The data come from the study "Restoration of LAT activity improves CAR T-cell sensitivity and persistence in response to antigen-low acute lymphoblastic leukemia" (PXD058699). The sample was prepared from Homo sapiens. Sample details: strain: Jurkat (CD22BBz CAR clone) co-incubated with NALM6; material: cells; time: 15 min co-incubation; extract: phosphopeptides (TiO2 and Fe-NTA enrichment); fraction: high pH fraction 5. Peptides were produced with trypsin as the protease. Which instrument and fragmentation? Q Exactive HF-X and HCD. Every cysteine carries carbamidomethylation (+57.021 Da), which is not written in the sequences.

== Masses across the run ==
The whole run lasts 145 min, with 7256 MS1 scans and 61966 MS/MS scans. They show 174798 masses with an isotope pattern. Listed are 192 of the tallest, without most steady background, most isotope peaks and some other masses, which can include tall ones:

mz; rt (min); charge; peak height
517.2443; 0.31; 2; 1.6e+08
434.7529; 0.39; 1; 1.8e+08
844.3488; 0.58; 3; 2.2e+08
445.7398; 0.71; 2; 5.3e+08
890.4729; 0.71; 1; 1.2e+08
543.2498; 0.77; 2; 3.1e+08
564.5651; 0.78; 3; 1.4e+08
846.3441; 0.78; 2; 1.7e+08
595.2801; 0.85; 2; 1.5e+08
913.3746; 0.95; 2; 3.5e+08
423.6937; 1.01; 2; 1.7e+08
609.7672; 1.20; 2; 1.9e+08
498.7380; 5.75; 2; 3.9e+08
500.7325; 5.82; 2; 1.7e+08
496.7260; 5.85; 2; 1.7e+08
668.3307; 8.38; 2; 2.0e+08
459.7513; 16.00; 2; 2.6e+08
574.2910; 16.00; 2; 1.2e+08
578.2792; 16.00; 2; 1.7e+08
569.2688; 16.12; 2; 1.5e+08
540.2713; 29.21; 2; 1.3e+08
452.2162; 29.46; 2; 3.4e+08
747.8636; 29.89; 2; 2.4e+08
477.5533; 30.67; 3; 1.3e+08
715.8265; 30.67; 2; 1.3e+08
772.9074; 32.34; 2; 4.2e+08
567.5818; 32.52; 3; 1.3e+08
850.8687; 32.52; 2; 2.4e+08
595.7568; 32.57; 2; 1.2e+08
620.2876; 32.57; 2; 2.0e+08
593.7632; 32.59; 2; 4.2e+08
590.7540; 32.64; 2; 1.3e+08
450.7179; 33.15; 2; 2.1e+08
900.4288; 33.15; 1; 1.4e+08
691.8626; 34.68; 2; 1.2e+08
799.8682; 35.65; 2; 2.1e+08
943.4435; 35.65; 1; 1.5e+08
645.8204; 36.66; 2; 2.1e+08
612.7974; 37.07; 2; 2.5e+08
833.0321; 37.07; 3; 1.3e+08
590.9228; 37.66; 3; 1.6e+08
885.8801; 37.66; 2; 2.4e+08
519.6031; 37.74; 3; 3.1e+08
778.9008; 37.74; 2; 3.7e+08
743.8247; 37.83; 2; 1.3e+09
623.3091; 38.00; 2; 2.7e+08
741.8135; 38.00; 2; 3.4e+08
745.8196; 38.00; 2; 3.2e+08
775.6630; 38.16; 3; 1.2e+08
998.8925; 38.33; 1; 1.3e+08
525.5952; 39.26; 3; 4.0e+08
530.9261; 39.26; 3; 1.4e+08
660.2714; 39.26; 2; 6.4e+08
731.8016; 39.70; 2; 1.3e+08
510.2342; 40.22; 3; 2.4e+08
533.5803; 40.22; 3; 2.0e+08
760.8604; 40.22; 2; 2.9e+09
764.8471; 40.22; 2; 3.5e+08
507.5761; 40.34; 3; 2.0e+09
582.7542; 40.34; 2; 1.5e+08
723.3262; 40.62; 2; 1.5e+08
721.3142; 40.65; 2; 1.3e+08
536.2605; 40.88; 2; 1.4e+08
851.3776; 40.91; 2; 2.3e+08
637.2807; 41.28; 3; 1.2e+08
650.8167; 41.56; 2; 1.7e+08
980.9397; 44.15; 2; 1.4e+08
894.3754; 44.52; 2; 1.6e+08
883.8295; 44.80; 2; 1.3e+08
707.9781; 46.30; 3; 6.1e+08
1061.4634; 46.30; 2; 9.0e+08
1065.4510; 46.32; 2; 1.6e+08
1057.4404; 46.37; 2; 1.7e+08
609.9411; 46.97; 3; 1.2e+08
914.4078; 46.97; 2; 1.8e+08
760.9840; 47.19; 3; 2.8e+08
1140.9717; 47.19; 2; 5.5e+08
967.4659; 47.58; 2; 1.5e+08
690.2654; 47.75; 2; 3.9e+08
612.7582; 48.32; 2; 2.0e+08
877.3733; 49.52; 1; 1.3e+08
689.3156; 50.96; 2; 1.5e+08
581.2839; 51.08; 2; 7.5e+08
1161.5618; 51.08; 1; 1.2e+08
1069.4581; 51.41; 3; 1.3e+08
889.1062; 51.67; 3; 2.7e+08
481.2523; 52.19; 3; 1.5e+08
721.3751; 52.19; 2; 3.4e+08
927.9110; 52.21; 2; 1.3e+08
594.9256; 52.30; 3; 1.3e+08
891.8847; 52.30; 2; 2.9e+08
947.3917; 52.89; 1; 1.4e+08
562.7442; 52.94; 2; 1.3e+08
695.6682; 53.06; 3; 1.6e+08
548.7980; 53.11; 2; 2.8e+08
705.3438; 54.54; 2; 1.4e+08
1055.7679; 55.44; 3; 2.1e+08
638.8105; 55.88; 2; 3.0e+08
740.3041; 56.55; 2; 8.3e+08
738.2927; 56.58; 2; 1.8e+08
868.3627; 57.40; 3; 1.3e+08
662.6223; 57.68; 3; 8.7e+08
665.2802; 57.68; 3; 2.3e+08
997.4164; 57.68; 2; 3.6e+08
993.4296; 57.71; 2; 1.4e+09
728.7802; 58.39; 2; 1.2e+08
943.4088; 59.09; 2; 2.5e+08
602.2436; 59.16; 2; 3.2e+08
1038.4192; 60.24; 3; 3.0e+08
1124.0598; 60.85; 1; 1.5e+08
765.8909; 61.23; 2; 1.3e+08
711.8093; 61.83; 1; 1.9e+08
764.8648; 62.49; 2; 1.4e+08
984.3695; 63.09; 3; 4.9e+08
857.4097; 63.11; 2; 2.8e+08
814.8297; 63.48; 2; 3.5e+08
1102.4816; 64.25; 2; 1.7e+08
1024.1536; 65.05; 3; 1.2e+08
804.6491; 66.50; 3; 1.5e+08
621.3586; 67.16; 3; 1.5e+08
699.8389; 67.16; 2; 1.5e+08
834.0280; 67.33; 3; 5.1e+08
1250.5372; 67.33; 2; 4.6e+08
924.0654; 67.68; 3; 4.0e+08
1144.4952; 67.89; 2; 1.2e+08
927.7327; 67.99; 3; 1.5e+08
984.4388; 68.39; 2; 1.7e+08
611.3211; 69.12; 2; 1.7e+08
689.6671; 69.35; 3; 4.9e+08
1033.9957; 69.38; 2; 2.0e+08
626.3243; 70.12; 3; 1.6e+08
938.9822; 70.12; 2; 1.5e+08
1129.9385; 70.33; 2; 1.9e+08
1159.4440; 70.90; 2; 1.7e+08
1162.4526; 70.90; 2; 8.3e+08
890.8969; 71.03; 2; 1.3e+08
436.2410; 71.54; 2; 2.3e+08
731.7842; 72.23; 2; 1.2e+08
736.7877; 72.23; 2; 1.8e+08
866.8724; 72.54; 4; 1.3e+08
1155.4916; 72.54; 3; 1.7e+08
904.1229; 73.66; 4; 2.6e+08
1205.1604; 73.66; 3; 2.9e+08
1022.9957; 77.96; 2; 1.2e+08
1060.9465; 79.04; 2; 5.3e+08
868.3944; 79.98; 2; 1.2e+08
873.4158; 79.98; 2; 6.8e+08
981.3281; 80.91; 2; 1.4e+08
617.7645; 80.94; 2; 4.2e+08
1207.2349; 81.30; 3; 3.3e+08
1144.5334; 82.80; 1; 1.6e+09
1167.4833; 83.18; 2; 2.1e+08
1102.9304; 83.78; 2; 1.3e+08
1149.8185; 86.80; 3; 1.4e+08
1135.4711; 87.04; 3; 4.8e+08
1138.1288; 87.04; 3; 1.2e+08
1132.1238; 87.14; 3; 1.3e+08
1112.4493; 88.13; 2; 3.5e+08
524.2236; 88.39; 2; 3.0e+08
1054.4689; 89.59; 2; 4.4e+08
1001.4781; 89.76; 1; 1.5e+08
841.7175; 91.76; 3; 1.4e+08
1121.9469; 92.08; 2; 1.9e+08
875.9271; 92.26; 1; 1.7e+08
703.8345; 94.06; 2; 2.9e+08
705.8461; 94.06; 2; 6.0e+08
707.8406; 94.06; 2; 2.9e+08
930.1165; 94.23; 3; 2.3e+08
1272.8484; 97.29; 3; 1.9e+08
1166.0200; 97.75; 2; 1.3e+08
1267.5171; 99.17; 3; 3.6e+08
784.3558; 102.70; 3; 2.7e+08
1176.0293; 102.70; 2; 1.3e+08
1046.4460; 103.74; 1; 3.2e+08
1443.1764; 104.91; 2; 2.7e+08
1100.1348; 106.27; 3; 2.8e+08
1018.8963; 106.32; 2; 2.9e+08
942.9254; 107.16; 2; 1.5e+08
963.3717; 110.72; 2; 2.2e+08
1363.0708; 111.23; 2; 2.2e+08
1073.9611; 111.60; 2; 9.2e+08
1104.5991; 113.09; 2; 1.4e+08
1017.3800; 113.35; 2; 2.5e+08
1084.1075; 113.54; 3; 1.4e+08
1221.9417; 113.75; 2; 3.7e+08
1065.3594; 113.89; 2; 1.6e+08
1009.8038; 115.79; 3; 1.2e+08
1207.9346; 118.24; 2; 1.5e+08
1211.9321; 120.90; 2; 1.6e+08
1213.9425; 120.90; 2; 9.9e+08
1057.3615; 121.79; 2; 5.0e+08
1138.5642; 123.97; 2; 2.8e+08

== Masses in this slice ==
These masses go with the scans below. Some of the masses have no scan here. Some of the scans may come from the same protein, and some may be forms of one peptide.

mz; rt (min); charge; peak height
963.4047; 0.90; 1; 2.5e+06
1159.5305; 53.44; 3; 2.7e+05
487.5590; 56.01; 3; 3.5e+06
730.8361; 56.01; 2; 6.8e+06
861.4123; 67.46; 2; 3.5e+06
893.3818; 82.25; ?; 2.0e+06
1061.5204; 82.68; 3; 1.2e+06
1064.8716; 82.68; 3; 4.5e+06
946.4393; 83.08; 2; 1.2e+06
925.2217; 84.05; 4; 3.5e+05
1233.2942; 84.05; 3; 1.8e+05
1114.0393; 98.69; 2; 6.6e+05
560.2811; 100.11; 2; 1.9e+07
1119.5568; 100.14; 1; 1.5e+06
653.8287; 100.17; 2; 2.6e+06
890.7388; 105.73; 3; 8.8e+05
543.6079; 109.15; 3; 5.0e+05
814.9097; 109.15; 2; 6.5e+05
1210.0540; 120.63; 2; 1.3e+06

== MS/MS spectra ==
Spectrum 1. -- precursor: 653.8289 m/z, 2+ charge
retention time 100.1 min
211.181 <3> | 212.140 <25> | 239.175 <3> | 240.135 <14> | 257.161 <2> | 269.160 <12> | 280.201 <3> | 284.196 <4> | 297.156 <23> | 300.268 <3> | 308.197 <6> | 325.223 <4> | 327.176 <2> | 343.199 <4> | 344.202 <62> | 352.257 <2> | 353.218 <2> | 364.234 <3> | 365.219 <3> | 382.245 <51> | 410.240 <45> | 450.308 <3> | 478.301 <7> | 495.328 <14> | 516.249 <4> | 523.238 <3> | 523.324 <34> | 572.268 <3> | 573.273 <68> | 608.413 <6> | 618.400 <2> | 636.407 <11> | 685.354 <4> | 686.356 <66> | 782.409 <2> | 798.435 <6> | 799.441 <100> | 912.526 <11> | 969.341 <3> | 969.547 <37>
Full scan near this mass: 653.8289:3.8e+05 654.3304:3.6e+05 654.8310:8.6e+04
What each peak is:
- y_2+, 344.202
- y_4+, 516.249
- y_5+, 573.273
- y_6+, 686.356
- y_7+, 799.441
- y_8+, 912.526
- y_9+, 969.547
- y_2-NH3+, 327.176
- y_7-NH3+, 782.409
- b_3-H3PO4+, 240.135
- b_4-H3PO4+, 297.156
- b_5-H3PO4+, 410.240
- b_6-H3PO4+, 523.324
- b_7-H3PO4+, 636.407
- int LGI, 284.196
Best match: GS[Phospho]LGILLGGDYR[Label:13C(6)] - very strong, 99%
Source protein: Angiomotin (AMOT, Q4VCS5)

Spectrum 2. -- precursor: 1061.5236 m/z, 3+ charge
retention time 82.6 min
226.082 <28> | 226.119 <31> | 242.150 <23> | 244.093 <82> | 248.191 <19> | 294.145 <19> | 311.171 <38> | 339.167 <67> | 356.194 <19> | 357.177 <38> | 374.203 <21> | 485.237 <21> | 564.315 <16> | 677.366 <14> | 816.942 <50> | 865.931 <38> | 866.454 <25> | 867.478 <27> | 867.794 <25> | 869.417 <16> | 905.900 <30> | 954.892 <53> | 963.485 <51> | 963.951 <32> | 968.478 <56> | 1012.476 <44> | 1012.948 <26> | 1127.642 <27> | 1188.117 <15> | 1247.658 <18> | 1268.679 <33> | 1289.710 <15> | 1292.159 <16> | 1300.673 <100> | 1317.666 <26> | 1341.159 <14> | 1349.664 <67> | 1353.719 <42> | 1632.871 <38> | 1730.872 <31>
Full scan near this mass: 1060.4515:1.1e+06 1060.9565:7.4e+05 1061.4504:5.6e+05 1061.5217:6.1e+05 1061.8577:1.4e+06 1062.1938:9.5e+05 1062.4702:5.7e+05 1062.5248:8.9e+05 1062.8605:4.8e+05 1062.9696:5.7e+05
What each peak is:
- y_9++, 564.315
- y_11+, 1353.719
- y_11++, 677.366
- y_14+, 1730.872
- y_14++, 865.931
- y_24++, 1349.664
- b_2+, 244.093
- b_3+, 357.177
- b_4+, 485.237
- y_14-H3PO4+, 1632.871
- y_14-H3PO4++, 816.942
- y_22-H3PO4++, 1188.117
- y_24-H3PO4++, 1300.673
- y_24-CH4SO++, 1317.666
- y_24-NH3++, 1341.159
- b_2-H2O+, 226.082
- b_3-H2O+, 339.167
- int QP, 226.119
- int LQ, 242.150
- int NLQ, 356.194
Best match: ENLQPQSSGVQGQVPIS[Phospho]PEPLQRPEM[Oxidation]LK - strong, 90%
Source protein: CUE domain-containing protein 2 (CUEDC2, Q9H467)

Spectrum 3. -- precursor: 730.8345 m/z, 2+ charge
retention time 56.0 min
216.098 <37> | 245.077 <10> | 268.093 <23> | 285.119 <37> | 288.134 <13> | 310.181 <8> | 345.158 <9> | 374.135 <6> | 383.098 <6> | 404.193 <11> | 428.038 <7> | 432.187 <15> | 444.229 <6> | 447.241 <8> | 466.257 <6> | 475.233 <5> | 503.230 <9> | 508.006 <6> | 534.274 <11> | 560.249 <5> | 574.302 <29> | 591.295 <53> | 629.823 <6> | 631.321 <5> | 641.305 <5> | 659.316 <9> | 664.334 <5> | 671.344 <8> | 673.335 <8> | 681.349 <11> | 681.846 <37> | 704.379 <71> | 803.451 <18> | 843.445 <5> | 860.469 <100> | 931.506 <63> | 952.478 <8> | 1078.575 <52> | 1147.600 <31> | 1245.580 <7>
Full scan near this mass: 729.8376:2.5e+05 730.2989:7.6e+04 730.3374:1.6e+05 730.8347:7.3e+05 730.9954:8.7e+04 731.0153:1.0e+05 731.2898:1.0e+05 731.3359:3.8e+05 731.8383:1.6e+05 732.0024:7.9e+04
What each peak is:
- y_2+, 310.181
- y_3+, 447.241
- y_4+, 534.274
- y_5+, 591.295
- y_6+, 704.379
- y_7+, 803.451
- y_8+, 860.469
- y_9+, 931.506
- y_9++, 466.257
- y_10+, 1078.575
- y_11+, 1245.580
- b_2+, 216.098
- b_3+, 383.098
- y_8-NH3+, 843.445
- y_11-H3PO4+, 1147.600
- y_11-H3PO4++, 574.302
- b_3-H3PO4+, 285.119
- b_4-H3PO4+, 432.187
- b_5-H3PO4+, 503.230
- b_6-H3PO4+, 560.249
- b_7-H3PO4+, 659.316
- precursor-H3PO4++, 681.846
Best match: SQS[Phospho]FAGVLGSHER[Label:13C(6)] - very strong, 99%
Source protein: Rho family-interacting cell polarization regulator 1 (RIPOR1, Q6ZS17)

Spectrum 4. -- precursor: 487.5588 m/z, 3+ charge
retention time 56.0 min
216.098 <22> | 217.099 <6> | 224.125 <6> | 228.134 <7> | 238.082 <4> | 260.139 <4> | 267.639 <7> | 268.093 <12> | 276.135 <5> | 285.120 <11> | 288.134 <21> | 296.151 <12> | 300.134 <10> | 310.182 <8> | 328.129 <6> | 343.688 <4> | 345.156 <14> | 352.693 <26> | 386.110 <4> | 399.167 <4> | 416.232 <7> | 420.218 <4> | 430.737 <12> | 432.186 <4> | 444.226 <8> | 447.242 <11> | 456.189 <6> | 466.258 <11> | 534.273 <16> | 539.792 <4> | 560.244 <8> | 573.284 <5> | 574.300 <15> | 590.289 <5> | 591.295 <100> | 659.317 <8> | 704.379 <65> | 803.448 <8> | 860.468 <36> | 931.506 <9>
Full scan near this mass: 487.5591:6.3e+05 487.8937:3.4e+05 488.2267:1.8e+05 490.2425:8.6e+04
The same neutral mass as scan 3, at another charge and at about the same time. Recurring here: that scan's y_3+, y_4+, y_5+, y_6+, y_7+, y_8+, y_9+ and y_9++.
What each peak is:
- y_2+, 310.182
- y_3+, 447.242
- y_3++, 224.125
- y_4+, 534.273
- y_4++, 267.639
- y_5+, 591.295
- y_5++, 296.151
- y_6+, 704.379
- y_6++, 352.693
- y_7+, 803.448
- y_8+, 860.468
- y_8++, 430.737
- y_9+, 931.506
- y_9++, 466.258
- y_10++, 539.792
- b_2+, 216.098
- y_5-H2O+, 573.284
- y_6-H2O++, 343.688
- y_11-H3PO4++, 574.300
- b_3-H3PO4+, 285.120
- b_4-H3PO4+, 432.186
- b_6-H3PO4+, 560.244
- b_7-H3PO4+, 659.317
- int AGV, 228.134
- int FAG, 276.135
- int S[Phospho]FA, 386.110
Best match: SQS[Phospho]FAGVLGSHER[Label:13C(6)] - very strong, 99%
Source protein: Rho family-interacting cell polarization regulator 1 (RIPOR1, Q6ZS17)

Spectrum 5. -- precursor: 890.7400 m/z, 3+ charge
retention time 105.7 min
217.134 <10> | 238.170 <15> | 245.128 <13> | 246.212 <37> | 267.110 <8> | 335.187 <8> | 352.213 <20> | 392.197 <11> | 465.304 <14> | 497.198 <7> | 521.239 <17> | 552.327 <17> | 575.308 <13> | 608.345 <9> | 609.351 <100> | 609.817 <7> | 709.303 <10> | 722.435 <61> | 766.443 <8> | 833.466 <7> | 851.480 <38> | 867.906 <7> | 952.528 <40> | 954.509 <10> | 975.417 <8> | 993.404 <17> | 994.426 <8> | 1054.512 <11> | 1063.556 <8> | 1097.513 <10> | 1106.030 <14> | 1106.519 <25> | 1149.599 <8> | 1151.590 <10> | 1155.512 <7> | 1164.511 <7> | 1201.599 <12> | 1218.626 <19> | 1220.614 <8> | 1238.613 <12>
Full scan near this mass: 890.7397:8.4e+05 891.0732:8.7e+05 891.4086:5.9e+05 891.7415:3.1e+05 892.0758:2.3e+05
What each peak is:
- y_2+, 238.170
- y_3+, 352.213
- y_4+, 465.304
- y_5+, 552.327
- y_6+, 609.351
- y_7+, 722.435
- y_8+, 851.480
- y_9+, 952.528
- b_2+, 246.212
- b_6+, 766.443
- b_8+, 954.509
- y_3-NH3+, 335.187
- y_8-H2O+, 833.466
- y_10-NH3+, 1063.556
- y_11-H3PO4+, 1149.599
- y_11-H3PO4++, 575.308
- b_10-H3PO4+, 1151.590
- b_11-H3PO4+, 1238.613
- int PF-CO, 217.134
- int PF, 245.128
- int PFF, 392.197
- int PFFE, 521.239
- int PFFEGM, 709.303
Best match: LK[Label:2H(4)]PFFEGMS[Phospho]QSSS[Phospho]QTEIGSLNSK[Label:2H(4)] - weak, 45%; or LK[Label:2H(4)]PFFEGMS[Phospho]QSS[Phospho]SQTEIGSLNSK[Label:2H(4)] - very weak, 15%; or LK[Label:2H(4)]PFFEGMSQS[Phospho]SS[Phospho]QTEIGSLNSK[Label:2H(4)] - very weak, 15%; or LK[Label:2H(4)]PFFEGMS[Phospho]QS[Phospho]SSQTEIGSLNSK[Label:2H(4)] - very weak, 10%
Too few site-determining ions to place the modification firmly.
Source protein: Phosphofurin acidic cluster sorting protein 1 (PACS1, Q6VY07)

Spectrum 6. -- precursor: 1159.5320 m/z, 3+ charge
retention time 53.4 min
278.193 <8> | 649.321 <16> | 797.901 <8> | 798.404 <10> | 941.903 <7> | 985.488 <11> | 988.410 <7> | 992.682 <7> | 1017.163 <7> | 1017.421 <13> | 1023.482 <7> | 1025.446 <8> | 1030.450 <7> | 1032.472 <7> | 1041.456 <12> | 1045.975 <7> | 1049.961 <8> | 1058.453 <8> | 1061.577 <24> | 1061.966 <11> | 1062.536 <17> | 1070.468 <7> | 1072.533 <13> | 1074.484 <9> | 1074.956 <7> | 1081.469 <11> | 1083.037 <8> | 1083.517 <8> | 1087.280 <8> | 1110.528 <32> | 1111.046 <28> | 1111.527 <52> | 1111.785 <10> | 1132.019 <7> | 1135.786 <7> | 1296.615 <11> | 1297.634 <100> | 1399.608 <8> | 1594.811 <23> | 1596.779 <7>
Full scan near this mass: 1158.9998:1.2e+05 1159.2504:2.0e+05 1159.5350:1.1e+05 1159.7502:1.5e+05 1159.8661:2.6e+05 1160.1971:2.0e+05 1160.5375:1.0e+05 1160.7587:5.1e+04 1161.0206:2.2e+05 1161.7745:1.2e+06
What each peak is:
- y_9+, 985.488
- y_10+, 1072.533
- y_12+, 1297.634
- y_12++, 649.321
- y_15+, 1594.811
- y_15++, 797.901
- b_18++, 941.903
- b_21-H2O++, 1081.469
- y_15++ isotope, 798.404
Best match: ENASTHASK[Label:2H(4)]S[Phospho]PDSVNGSEPSIPQSGDTQSFAQK[Label:2H(4)] - very weak, 30%; or ENAS[Phospho]THASK[Label:2H(4)]SPDSVNGSEPSIPQSGDTQSFAQK[Label:2H(4)] - very weak, 10%; or ENASTHAS[Phospho]K[Label:2H(4)]SPDSVNGSEPSIPQSGDTQSFAQK[Label:2H(4)] - very weak, 5%; or ENASTHASK[Label:2H(4)]SPDS[Phospho]VNGSEPSIPQSGDTQSFAQK[Label:2H(4)] - very weak, 5%
Too few site-determining ions to place the modification firmly.
Source protein: Isoform 5 of Golgin subfamily A member 4 (GOLGA4, Q13439-5), if the peptide is right

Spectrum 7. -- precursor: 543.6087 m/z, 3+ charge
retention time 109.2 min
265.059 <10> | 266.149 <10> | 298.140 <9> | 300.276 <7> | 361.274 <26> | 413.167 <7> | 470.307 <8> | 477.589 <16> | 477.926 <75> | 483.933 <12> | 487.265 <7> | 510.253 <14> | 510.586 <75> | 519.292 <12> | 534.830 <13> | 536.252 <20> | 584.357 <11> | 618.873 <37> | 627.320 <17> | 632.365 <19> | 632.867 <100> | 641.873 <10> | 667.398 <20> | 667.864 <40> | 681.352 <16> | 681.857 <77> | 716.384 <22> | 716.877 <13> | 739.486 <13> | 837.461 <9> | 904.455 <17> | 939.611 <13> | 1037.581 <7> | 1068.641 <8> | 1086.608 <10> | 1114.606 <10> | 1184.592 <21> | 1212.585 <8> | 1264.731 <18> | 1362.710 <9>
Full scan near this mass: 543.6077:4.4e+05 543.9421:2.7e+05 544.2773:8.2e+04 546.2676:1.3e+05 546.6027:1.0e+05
What each peak is:
- y_3+, 361.274
- y_6+, 837.461
- y_8+, 1037.581
- y_8++, 519.292
- y_12+++, 510.586
- y_4-H2O+, 510.253
- y_6-H3PO4+, 739.486
- y_8-H3PO4+, 939.611
- y_8-H3PO4++, 470.307
- y_9-H3PO4+, 1068.641
- y_9-H3PO4++, 534.830
- y_10-H3PO4++, 584.357
- y_11-H3PO4++, 667.864
- y_12-H3PO4++, 716.384
- b_3-H3PO4+, 266.149
Best match: VPS[Phospho]VESLFR[Label:13C(6)]S[Phospho]PIK[Label:2H(4)] - very strong, 99%
Source protein: Isoform 5 of Golgin subfamily A member 4 (GOLGA4, Q13439-5) (or a close relative)

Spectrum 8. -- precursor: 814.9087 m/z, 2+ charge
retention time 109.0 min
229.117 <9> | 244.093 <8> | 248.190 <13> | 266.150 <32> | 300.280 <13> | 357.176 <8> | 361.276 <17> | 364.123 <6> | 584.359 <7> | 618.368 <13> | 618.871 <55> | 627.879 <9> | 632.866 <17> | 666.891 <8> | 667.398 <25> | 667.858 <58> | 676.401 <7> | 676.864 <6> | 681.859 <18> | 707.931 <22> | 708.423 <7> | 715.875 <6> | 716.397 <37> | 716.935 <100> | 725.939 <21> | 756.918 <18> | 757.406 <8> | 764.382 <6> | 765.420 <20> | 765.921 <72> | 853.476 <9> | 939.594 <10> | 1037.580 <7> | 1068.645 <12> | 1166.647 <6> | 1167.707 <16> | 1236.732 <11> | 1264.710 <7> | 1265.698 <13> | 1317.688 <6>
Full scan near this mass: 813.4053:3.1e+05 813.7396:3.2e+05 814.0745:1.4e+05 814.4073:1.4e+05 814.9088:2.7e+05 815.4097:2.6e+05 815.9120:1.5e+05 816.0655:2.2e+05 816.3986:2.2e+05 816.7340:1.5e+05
What each peak is:
- y_3+, 361.276
- y_8+, 1037.580
- y_10+, 1265.698
- b_3+, 364.123
- y_8-H3PO4+, 939.594
- y_9-H3PO4+, 1068.645
- y_10-H3PO4+, 1167.707
- y_10-H3PO4++, 584.359
- y_11-H3PO4++, 667.858
- y_12-H3PO4++, 716.397
- b_3-H3PO4+, 266.150
- precursor-H3PO4++, 765.921
Best match: VPS[Phospho]VESLFR[Label:13C(6)]S[Phospho]PIK[Label:2H(4)] - strong, 85%; or VPS[Phospho]VES[Phospho]LFR[Label:13C(6)]SPIK[Label:2H(4)] - very weak, 10%
Too few site-determining ions to place the modification firmly.
Source protein: Isoform 5 of Golgin subfamily A member 4 (GOLGA4, Q13439-5) (or a close relative)

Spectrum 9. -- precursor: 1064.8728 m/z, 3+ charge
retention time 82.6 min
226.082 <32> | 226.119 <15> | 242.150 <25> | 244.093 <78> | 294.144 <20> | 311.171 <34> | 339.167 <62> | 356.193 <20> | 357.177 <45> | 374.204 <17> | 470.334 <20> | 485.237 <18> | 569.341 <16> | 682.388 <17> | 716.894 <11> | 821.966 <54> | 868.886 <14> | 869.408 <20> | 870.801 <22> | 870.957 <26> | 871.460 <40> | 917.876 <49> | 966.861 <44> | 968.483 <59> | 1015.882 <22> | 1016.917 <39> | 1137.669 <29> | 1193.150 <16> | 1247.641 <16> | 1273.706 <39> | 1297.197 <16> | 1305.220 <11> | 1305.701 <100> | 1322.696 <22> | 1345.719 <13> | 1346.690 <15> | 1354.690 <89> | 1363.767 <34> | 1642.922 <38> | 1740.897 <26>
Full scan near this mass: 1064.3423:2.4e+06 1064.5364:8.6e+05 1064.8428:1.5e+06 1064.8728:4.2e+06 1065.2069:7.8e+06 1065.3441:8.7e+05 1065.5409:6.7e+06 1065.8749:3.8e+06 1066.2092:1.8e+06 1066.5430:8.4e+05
Relative to scan 2, the neutral mass is about 10.05 Da heavier. Shared peaks include that scan's b_2+, b_3+ and b_4+. Shifted by that mass, divided by the ion's charge: scan 2's y_9++ to 569.341, y_11+ to 1363.767, y_11++ to 682.388, y_14+ to 1740.897, y_14++ to 870.957.
What each peak is:
- y_9+, 1137.669
- y_9++, 569.341
- y_11+, 1363.767
- y_11++, 682.388
- y_14+, 1740.897
- y_14++, 870.957
- y_24++, 1354.690
- b_2+, 244.093
- b_3+, 357.177
- b_4+, 485.237
- y_12-H3PO4++, 716.894
- y_14-H3PO4+, 1642.922
- y_14-H3PO4++, 821.966
- y_22-H3PO4++, 1193.150
- y_24-H3PO4++, 1305.701
- y_24-CH4SO++, 1322.696
- b_2-H2O+, 226.082
- b_3-H2O+, 339.167
- int QP, 226.119
- int LQ, 242.150
- int NLQ, 356.193
- y_14++ isotope, 871.460
Best match: ENLQPQSSGVQGQVPIS[Phospho]PEPLQR[Label:13C(6)]PEM[Oxidation]LK[Label:2H(4)] - strong, 90%
Source protein: CUE domain-containing protein 2 (CUEDC2, Q9H467)

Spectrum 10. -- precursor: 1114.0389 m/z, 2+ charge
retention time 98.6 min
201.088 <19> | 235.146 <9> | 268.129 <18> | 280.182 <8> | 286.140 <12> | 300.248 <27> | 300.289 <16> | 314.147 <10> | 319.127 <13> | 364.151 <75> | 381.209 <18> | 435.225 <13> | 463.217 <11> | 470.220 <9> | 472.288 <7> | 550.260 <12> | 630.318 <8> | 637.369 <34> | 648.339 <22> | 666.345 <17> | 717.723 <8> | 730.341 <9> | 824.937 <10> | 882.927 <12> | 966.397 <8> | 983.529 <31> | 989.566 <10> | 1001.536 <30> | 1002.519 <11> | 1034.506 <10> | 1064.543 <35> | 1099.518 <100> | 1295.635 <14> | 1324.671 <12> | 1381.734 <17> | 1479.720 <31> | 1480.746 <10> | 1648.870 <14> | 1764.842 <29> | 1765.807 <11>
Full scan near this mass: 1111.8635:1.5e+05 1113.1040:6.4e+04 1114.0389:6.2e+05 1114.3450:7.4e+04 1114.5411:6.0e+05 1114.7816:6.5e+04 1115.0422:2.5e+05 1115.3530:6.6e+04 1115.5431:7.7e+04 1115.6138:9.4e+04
What each peak is:
- y_3+, 314.147
- y_6+, 637.369
- y_10+, 1099.518
- y_10++, 550.260
- y_12+, 1295.635
- y_14+, 1479.720
- y_17+, 1764.842
- y_17++, 882.927
- b_2+, 201.088
- b_3+, 364.151
- b_4+, 463.217
- y_10-H3PO4+, 1001.536
- y_14-H3PO4+, 1381.734
- b_7-H2O+, 730.341
- a_4+, 435.225
- int PST-H2O, 268.129
- int PST, 286.140
- int PSPV, 381.209
- int PSTPS, 470.220
Best match: AEYVPSTPSPVPPST[Phospho]PLLSAH - weak, 60%; or AEYVPSTPSPVPPS[Phospho]TPLLSAH - very weak, 25%
Too few site-determining ions to place the modification firmly.
Source protein: Angiomotin (AMOT, Q4VCS5)

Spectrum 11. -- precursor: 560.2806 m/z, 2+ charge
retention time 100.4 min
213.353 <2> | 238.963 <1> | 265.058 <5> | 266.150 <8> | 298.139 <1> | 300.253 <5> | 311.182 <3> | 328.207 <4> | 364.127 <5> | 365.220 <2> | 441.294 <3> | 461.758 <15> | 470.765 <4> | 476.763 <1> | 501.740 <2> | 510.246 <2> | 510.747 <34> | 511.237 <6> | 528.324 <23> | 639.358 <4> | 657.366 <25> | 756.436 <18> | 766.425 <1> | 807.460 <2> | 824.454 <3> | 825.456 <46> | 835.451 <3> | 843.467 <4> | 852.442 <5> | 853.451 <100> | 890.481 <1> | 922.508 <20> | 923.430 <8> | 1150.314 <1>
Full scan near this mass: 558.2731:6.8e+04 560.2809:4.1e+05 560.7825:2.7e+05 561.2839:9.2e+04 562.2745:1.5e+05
Compared with scan 8, this peptide measures about 509.26 Da lighter. Shared peaks include that scan's b_3+. Shifted by that mass: scan 8's y_8+ to 528.324 (y_4+ here), y_10+ to 756.436 (y_6+ here).
What each peak is:
- y_2+, 328.207
- y_3+, 441.294
- y_4+, 528.324
- y_5+, 657.366
- y_6+, 756.436
- y_7+, 923.430
- y_8++, 510.747
- b_3+, 364.127
- y_2-NH3+, 311.182
- y_5-H2O+, 639.358
- y_7-H3PO4+, 825.456
- y_8-H3PO4+, 922.508
- y_8-H3PO4++, 461.758
- y_8-H2O++, 501.740
- b_3-H3PO4+, 266.150
- b_4-H3PO4+, 365.220
- int PS[Phospho], 265.058
Best match: VPS[Phospho]VESLFR[Label:13C(6)] - very strong, 99%
Source protein: Isoform 5 of Golgin subfamily A member 4 (GOLGA4, Q13439-5) (or a close relative)

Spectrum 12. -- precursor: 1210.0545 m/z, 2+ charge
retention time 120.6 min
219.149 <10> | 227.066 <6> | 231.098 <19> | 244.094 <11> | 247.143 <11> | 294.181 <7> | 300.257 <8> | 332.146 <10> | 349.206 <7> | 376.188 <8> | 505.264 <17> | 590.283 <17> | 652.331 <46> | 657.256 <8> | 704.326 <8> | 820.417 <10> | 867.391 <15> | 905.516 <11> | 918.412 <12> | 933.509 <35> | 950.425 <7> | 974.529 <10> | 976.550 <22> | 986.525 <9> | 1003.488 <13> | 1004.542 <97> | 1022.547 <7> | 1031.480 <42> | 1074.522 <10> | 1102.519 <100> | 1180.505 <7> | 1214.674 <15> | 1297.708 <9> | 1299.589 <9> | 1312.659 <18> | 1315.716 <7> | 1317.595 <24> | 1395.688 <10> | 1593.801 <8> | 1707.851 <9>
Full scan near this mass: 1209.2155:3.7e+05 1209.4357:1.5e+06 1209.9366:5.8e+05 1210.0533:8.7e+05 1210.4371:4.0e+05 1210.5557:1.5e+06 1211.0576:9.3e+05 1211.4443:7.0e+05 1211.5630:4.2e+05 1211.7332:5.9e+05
What each peak is:
- y_11+, 1317.595
- b_2+, 349.206
- b_7+, 918.412
- b_8+, 1031.480
- b_9+, 1102.519
- b_11+, 1312.659
- y_2-H2O+, 231.098
- y_3-H2O+, 332.146
- y_11-H2O+, 1299.589
- b_4-H3PO4+, 505.264
- b_5-H3PO4+, 652.331
- b_7-H3PO4+, 820.417
- b_8-H3PO4+, 933.509
- b_9-H3PO4+, 1004.542
- b_11-H3PO4+, 1214.674
- b_12-H3PO4+, 1315.716
- b_12-H2O+, 1395.688
- b_14-H3PO4+, 1593.801
- b_15-H3PO4+, 1707.851
- a_8+, 1003.488
- a_9+, 1074.522
- int PLTYD, 590.283
- int PLTYDN, 704.326
Best match: R[Label:13C(6)]WSS[Phospho]FPALAPLTYDNYTTET - weak, 60%; or R[Label:13C(6)]WS[Phospho]SFPALAPLTYDNYTTET - very weak, 35%
Too few site-determining ions to place the modification firmly.
Source protein: Isoform 2 of Dual specificity protein phosphatase 22 (DUSP22, Q9NRW4-2)

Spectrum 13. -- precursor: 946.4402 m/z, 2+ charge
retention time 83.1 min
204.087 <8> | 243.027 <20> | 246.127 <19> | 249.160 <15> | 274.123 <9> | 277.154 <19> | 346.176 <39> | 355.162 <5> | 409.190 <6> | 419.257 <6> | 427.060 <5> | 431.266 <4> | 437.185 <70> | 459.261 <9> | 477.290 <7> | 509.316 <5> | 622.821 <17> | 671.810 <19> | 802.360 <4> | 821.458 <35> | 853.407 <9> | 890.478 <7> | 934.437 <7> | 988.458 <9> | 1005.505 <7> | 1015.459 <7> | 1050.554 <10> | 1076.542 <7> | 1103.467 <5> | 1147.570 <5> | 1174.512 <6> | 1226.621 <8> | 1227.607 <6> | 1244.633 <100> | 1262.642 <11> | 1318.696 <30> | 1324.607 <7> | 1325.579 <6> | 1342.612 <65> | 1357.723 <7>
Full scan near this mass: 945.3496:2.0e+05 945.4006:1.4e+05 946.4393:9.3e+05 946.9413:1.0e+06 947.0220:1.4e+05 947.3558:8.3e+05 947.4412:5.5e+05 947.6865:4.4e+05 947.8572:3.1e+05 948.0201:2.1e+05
What each peak is:
- y_4+, 509.316
- y_7+, 821.458
- y_8+, 988.458
- y_10+, 1174.512
- y_12+, 1342.612
- y_12++, 671.810
- b_2+, 277.154
- b_3+, 437.185
- y_8-H3PO4+, 890.478
- y_9-H3PO4+, 1005.505
- y_10-H3PO4+, 1076.542
- y_11-H3PO4+, 1147.570
- y_12-H3PO4+, 1244.633
- y_12-H2O+, 1324.607
- y_12-NH3+, 1325.579
- y_12-H3PO4++, 622.821
- y_13-H3PO4+, 1357.723
- a_2+, 249.160
- a_3+, 409.190
- int LC-CO, 246.127
- int LC, 274.123
- int PAAD, 355.162
Best match: YLCIPAADS[Phospho]PSQNLTR[Label:13C(6)] - very strong, 99%
Source protein: Isoform 2 of Dual specificity protein phosphatase 22 (DUSP22, Q9NRW4-2) (or a close relative)

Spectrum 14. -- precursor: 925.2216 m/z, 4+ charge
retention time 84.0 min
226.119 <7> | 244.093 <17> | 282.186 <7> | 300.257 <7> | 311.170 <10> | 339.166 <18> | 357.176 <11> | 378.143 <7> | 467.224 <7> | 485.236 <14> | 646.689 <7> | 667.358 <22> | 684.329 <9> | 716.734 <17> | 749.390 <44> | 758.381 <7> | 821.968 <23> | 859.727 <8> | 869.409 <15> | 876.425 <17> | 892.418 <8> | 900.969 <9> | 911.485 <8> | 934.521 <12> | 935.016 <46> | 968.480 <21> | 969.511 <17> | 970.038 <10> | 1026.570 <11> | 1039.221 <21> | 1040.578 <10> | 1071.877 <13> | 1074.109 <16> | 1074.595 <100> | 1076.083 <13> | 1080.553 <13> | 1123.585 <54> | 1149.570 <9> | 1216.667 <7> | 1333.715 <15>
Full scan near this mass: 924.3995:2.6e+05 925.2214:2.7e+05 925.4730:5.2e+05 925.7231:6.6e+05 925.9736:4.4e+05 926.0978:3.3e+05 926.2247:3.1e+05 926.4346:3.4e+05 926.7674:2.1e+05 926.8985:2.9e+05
Compared with scan 9, this peptide measures about 505.26 Da heavier. Recurring here: scan 9's b_2+, b_3+ and b_4+. Shifted by that mass, divided by the ion's charge: that scan's y_9++ to 821.968 (y_13++ here), y_11++ to 935.016 (y_15++ here), y_14++ to 1123.585 (y_18++ here).
What each peak is:
- y_2+, 282.186
- y_13++, 821.968
- y_15++, 935.016
- y_18++, 1123.585
- y_18+++, 749.390
- y_28+++, 1071.877
- b_2+, 244.093
- b_3+, 357.176
- b_4+, 485.236
- y_18-H3PO4++, 1074.595
- y_21-H3PO4++, 1216.667
- b_3-H2O+, 339.166
- b_4-H2O+, 467.224
- int QP, 226.119
- int PIS[Phospho], 378.143
Best match: ENLQPQSSGVQGQVPIS[Phospho]PEPLQR[Label:13C(6)]PEMLK[Label:2H(4)]EETR[Label:13C(6)] - strong, 90%
Source protein: CUE domain-containing protein 2 (CUEDC2, Q9H467)

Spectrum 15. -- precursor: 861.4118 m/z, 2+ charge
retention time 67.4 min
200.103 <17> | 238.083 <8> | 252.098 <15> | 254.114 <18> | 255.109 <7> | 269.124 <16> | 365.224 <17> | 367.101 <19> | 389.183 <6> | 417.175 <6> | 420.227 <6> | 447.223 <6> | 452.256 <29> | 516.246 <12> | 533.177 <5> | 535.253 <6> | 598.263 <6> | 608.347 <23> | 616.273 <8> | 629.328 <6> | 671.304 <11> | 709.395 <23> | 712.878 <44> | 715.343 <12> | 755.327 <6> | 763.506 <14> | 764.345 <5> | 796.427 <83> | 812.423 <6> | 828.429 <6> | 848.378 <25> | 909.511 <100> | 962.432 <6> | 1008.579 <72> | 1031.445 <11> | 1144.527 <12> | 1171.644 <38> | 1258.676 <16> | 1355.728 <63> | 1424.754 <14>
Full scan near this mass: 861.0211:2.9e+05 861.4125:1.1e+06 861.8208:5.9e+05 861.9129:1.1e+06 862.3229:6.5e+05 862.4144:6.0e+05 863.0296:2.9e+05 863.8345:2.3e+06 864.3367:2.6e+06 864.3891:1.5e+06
What each peak is:
- y_3+, 365.224
- y_4+, 452.256
- y_6+, 608.347
- y_7+, 709.395
- y_8+, 796.427
- y_9+, 909.511
- y_10+, 1008.579
- y_11+, 1171.644
- y_12+, 1258.676
- y_13+, 1355.728
- b_2+, 200.103
- b_3+, 367.101
- y_14-H3PO4+, 1424.754
- y_14-H3PO4++, 712.878
- b_3-H3PO4+, 269.124
- b_5-H2O+, 533.177
- b_6-H3PO4+, 616.273
- b_7-H3PO4+, 715.343
- b_8-H3PO4+, 828.429
- precursor-H3PO4++, 812.423
- int PSYV, 447.223
Best match: AQS[Phospho]PSYVISTGVSPSR[Label:13C(6)] - very strong, 99%
Source protein: Plakophilin-4 (PKP4, Q99569)

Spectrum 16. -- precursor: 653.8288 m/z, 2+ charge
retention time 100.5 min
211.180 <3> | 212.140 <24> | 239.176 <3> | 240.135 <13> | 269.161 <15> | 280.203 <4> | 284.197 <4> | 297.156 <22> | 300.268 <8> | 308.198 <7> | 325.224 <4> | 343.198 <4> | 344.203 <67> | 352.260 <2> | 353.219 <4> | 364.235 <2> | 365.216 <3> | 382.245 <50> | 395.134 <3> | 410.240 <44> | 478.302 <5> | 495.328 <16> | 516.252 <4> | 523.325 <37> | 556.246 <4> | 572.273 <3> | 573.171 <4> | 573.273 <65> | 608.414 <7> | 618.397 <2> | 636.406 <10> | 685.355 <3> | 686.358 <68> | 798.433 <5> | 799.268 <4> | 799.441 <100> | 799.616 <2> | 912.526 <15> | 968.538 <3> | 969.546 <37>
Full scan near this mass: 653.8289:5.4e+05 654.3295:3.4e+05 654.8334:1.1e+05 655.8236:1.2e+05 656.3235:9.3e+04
Same precursor as scan 1 and at about the same time. The peaks in common include that scan's y_2+, y_4+, y_5+, y_6+, y_7+, y_8+ and y_9+.
What each peak is:
- y_2+, 344.203
- y_4+, 516.252
- y_5+, 573.273
- y_6+, 686.358
- y_7+, 799.441
- y_8+, 912.526
- y_9+, 969.546
- b_4+, 395.134
- y_5-NH3+, 556.246
- b_3-H3PO4+, 240.135
- b_4-H3PO4+, 297.156
- b_5-H3PO4+, 410.240
- b_6-H3PO4+, 523.325
- b_7-H3PO4+, 636.406
- int LGI, 284.197
Best match: GS[Phospho]LGILLGGDYR[Label:13C(6)] - very strong, 99%
Source protein: Angiomotin (AMOT, Q4VCS5)

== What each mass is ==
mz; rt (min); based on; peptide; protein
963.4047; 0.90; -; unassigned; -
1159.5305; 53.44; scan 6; ENASTHASK[Label:2H(4)]S[Phospho]PDSVNGSEPSIPQSGDTQSFAQK[Label:2H(4)] (only a guess); GOLGA4, if the peptide is right
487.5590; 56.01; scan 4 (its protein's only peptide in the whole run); SQS[Phospho]FAGVLGSHER[Label:13C(6)]; RIPOR1 (rests on one peptide)
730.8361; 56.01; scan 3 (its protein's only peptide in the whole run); SQS[Phospho]FAGVLGSHER[Label:13C(6)]; RIPOR1 (rests on one peptide)
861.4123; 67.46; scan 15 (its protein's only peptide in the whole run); AQS[Phospho]PSYVISTGVSPSR[Label:13C(6)]; PKP4 (rests on one peptide)
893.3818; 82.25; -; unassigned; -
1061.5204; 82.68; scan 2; ENLQPQSSGVQGQVPIS[Phospho]PEPLQRPEM[Oxidation]LK; CUEDC2
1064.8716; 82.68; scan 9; ENLQPQSSGVQGQVPIS[Phospho]PEPLQR[Label:13C(6)]PEM[Oxidation]LK[Label:2H(4)]; CUEDC2
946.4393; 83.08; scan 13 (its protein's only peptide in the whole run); YLCIPAADS[Phospho]PSQNLTR[Label:13C(6)]; DUSP22 (or a close relative) (rests on one peptide)
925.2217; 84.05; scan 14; ENLQPQSSGVQGQVPIS[Phospho]PEPLQR[Label:13C(6)]PEMLK[Label:2H(4)]EETR[Label:13C(6)]; CUEDC2
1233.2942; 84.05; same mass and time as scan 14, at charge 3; ENLQPQSSGVQGQVPIS[Phospho]PEPLQR[Label:13C(6)]PEMLK[Label:2H(4)]EETR[Label:13C(6)]; CUEDC2
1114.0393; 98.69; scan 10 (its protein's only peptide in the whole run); AEYVPSTPSPVPPST[Phospho]PLLSAH (site uncertain); AMOT (rests on one peptide)
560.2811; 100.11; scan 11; VPS[Phospho]VESLFR[Label:13C(6)]; GOLGA4 (or a close relative)
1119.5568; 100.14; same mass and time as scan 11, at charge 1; VPS[Phospho]VESLFR[Label:13C(6)]; GOLGA4 (or a close relative)
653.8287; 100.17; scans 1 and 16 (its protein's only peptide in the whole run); GS[Phospho]LGILLGGDYR[Label:13C(6)]; AMOT (rests on one peptide)
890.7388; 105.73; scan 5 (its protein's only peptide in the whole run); LK[Label:2H(4)]PFFEGMS[Phospho]QSSS[Phospho]QTEIGSLNSK[Label:2H(4)] (site uncertain); PACS1 (rests on one peptide)
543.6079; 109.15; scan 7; VPS[Phospho]VESLFR[Label:13C(6)]S[Phospho]PIK[Label:2H(4)]; GOLGA4 (or a close relative)
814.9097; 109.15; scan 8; VPS[Phospho]VESLFR[Label:13C(6)]S[Phospho]PIK[Label:2H(4)] (site uncertain); GOLGA4 (or a close relative)
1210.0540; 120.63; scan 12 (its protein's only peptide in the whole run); R[Label:13C(6)]WSS[Phospho]FPALAPLTYDNYTTET (site uncertain); DUSP22 (rests on one peptide)

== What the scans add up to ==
- Scans 1, 10 and 16: 2 peptides of Angiomotin (AMOT, Q4VCS5). These scans cover residues 822-854 of its 1084 residues.
- Scans 2, 9 and 14: 2 peptides of CUE domain-containing protein 2 (CUEDC2, Q9H467). These scans cover residues 94-125 of its 287 residues.
- Scans 7, 8 and 11: 2 peptides of Isoform 5 of Golgin subfamily A member 4 (GOLGA4, Q13439-5). These scans cover residues 91-103 of its 2243 residues. Each could also come from a close relative. Scan 6 may belong here too.
- Scans 12 and 13: 2 peptides of Isoform 2 of Dual specificity protein phosphatase 22 (DUSP22, Q9NRW4-2). These scans cover residues 50-65 and 186-205 of its 205 residues. 1 of the peptides could also come from a close relative.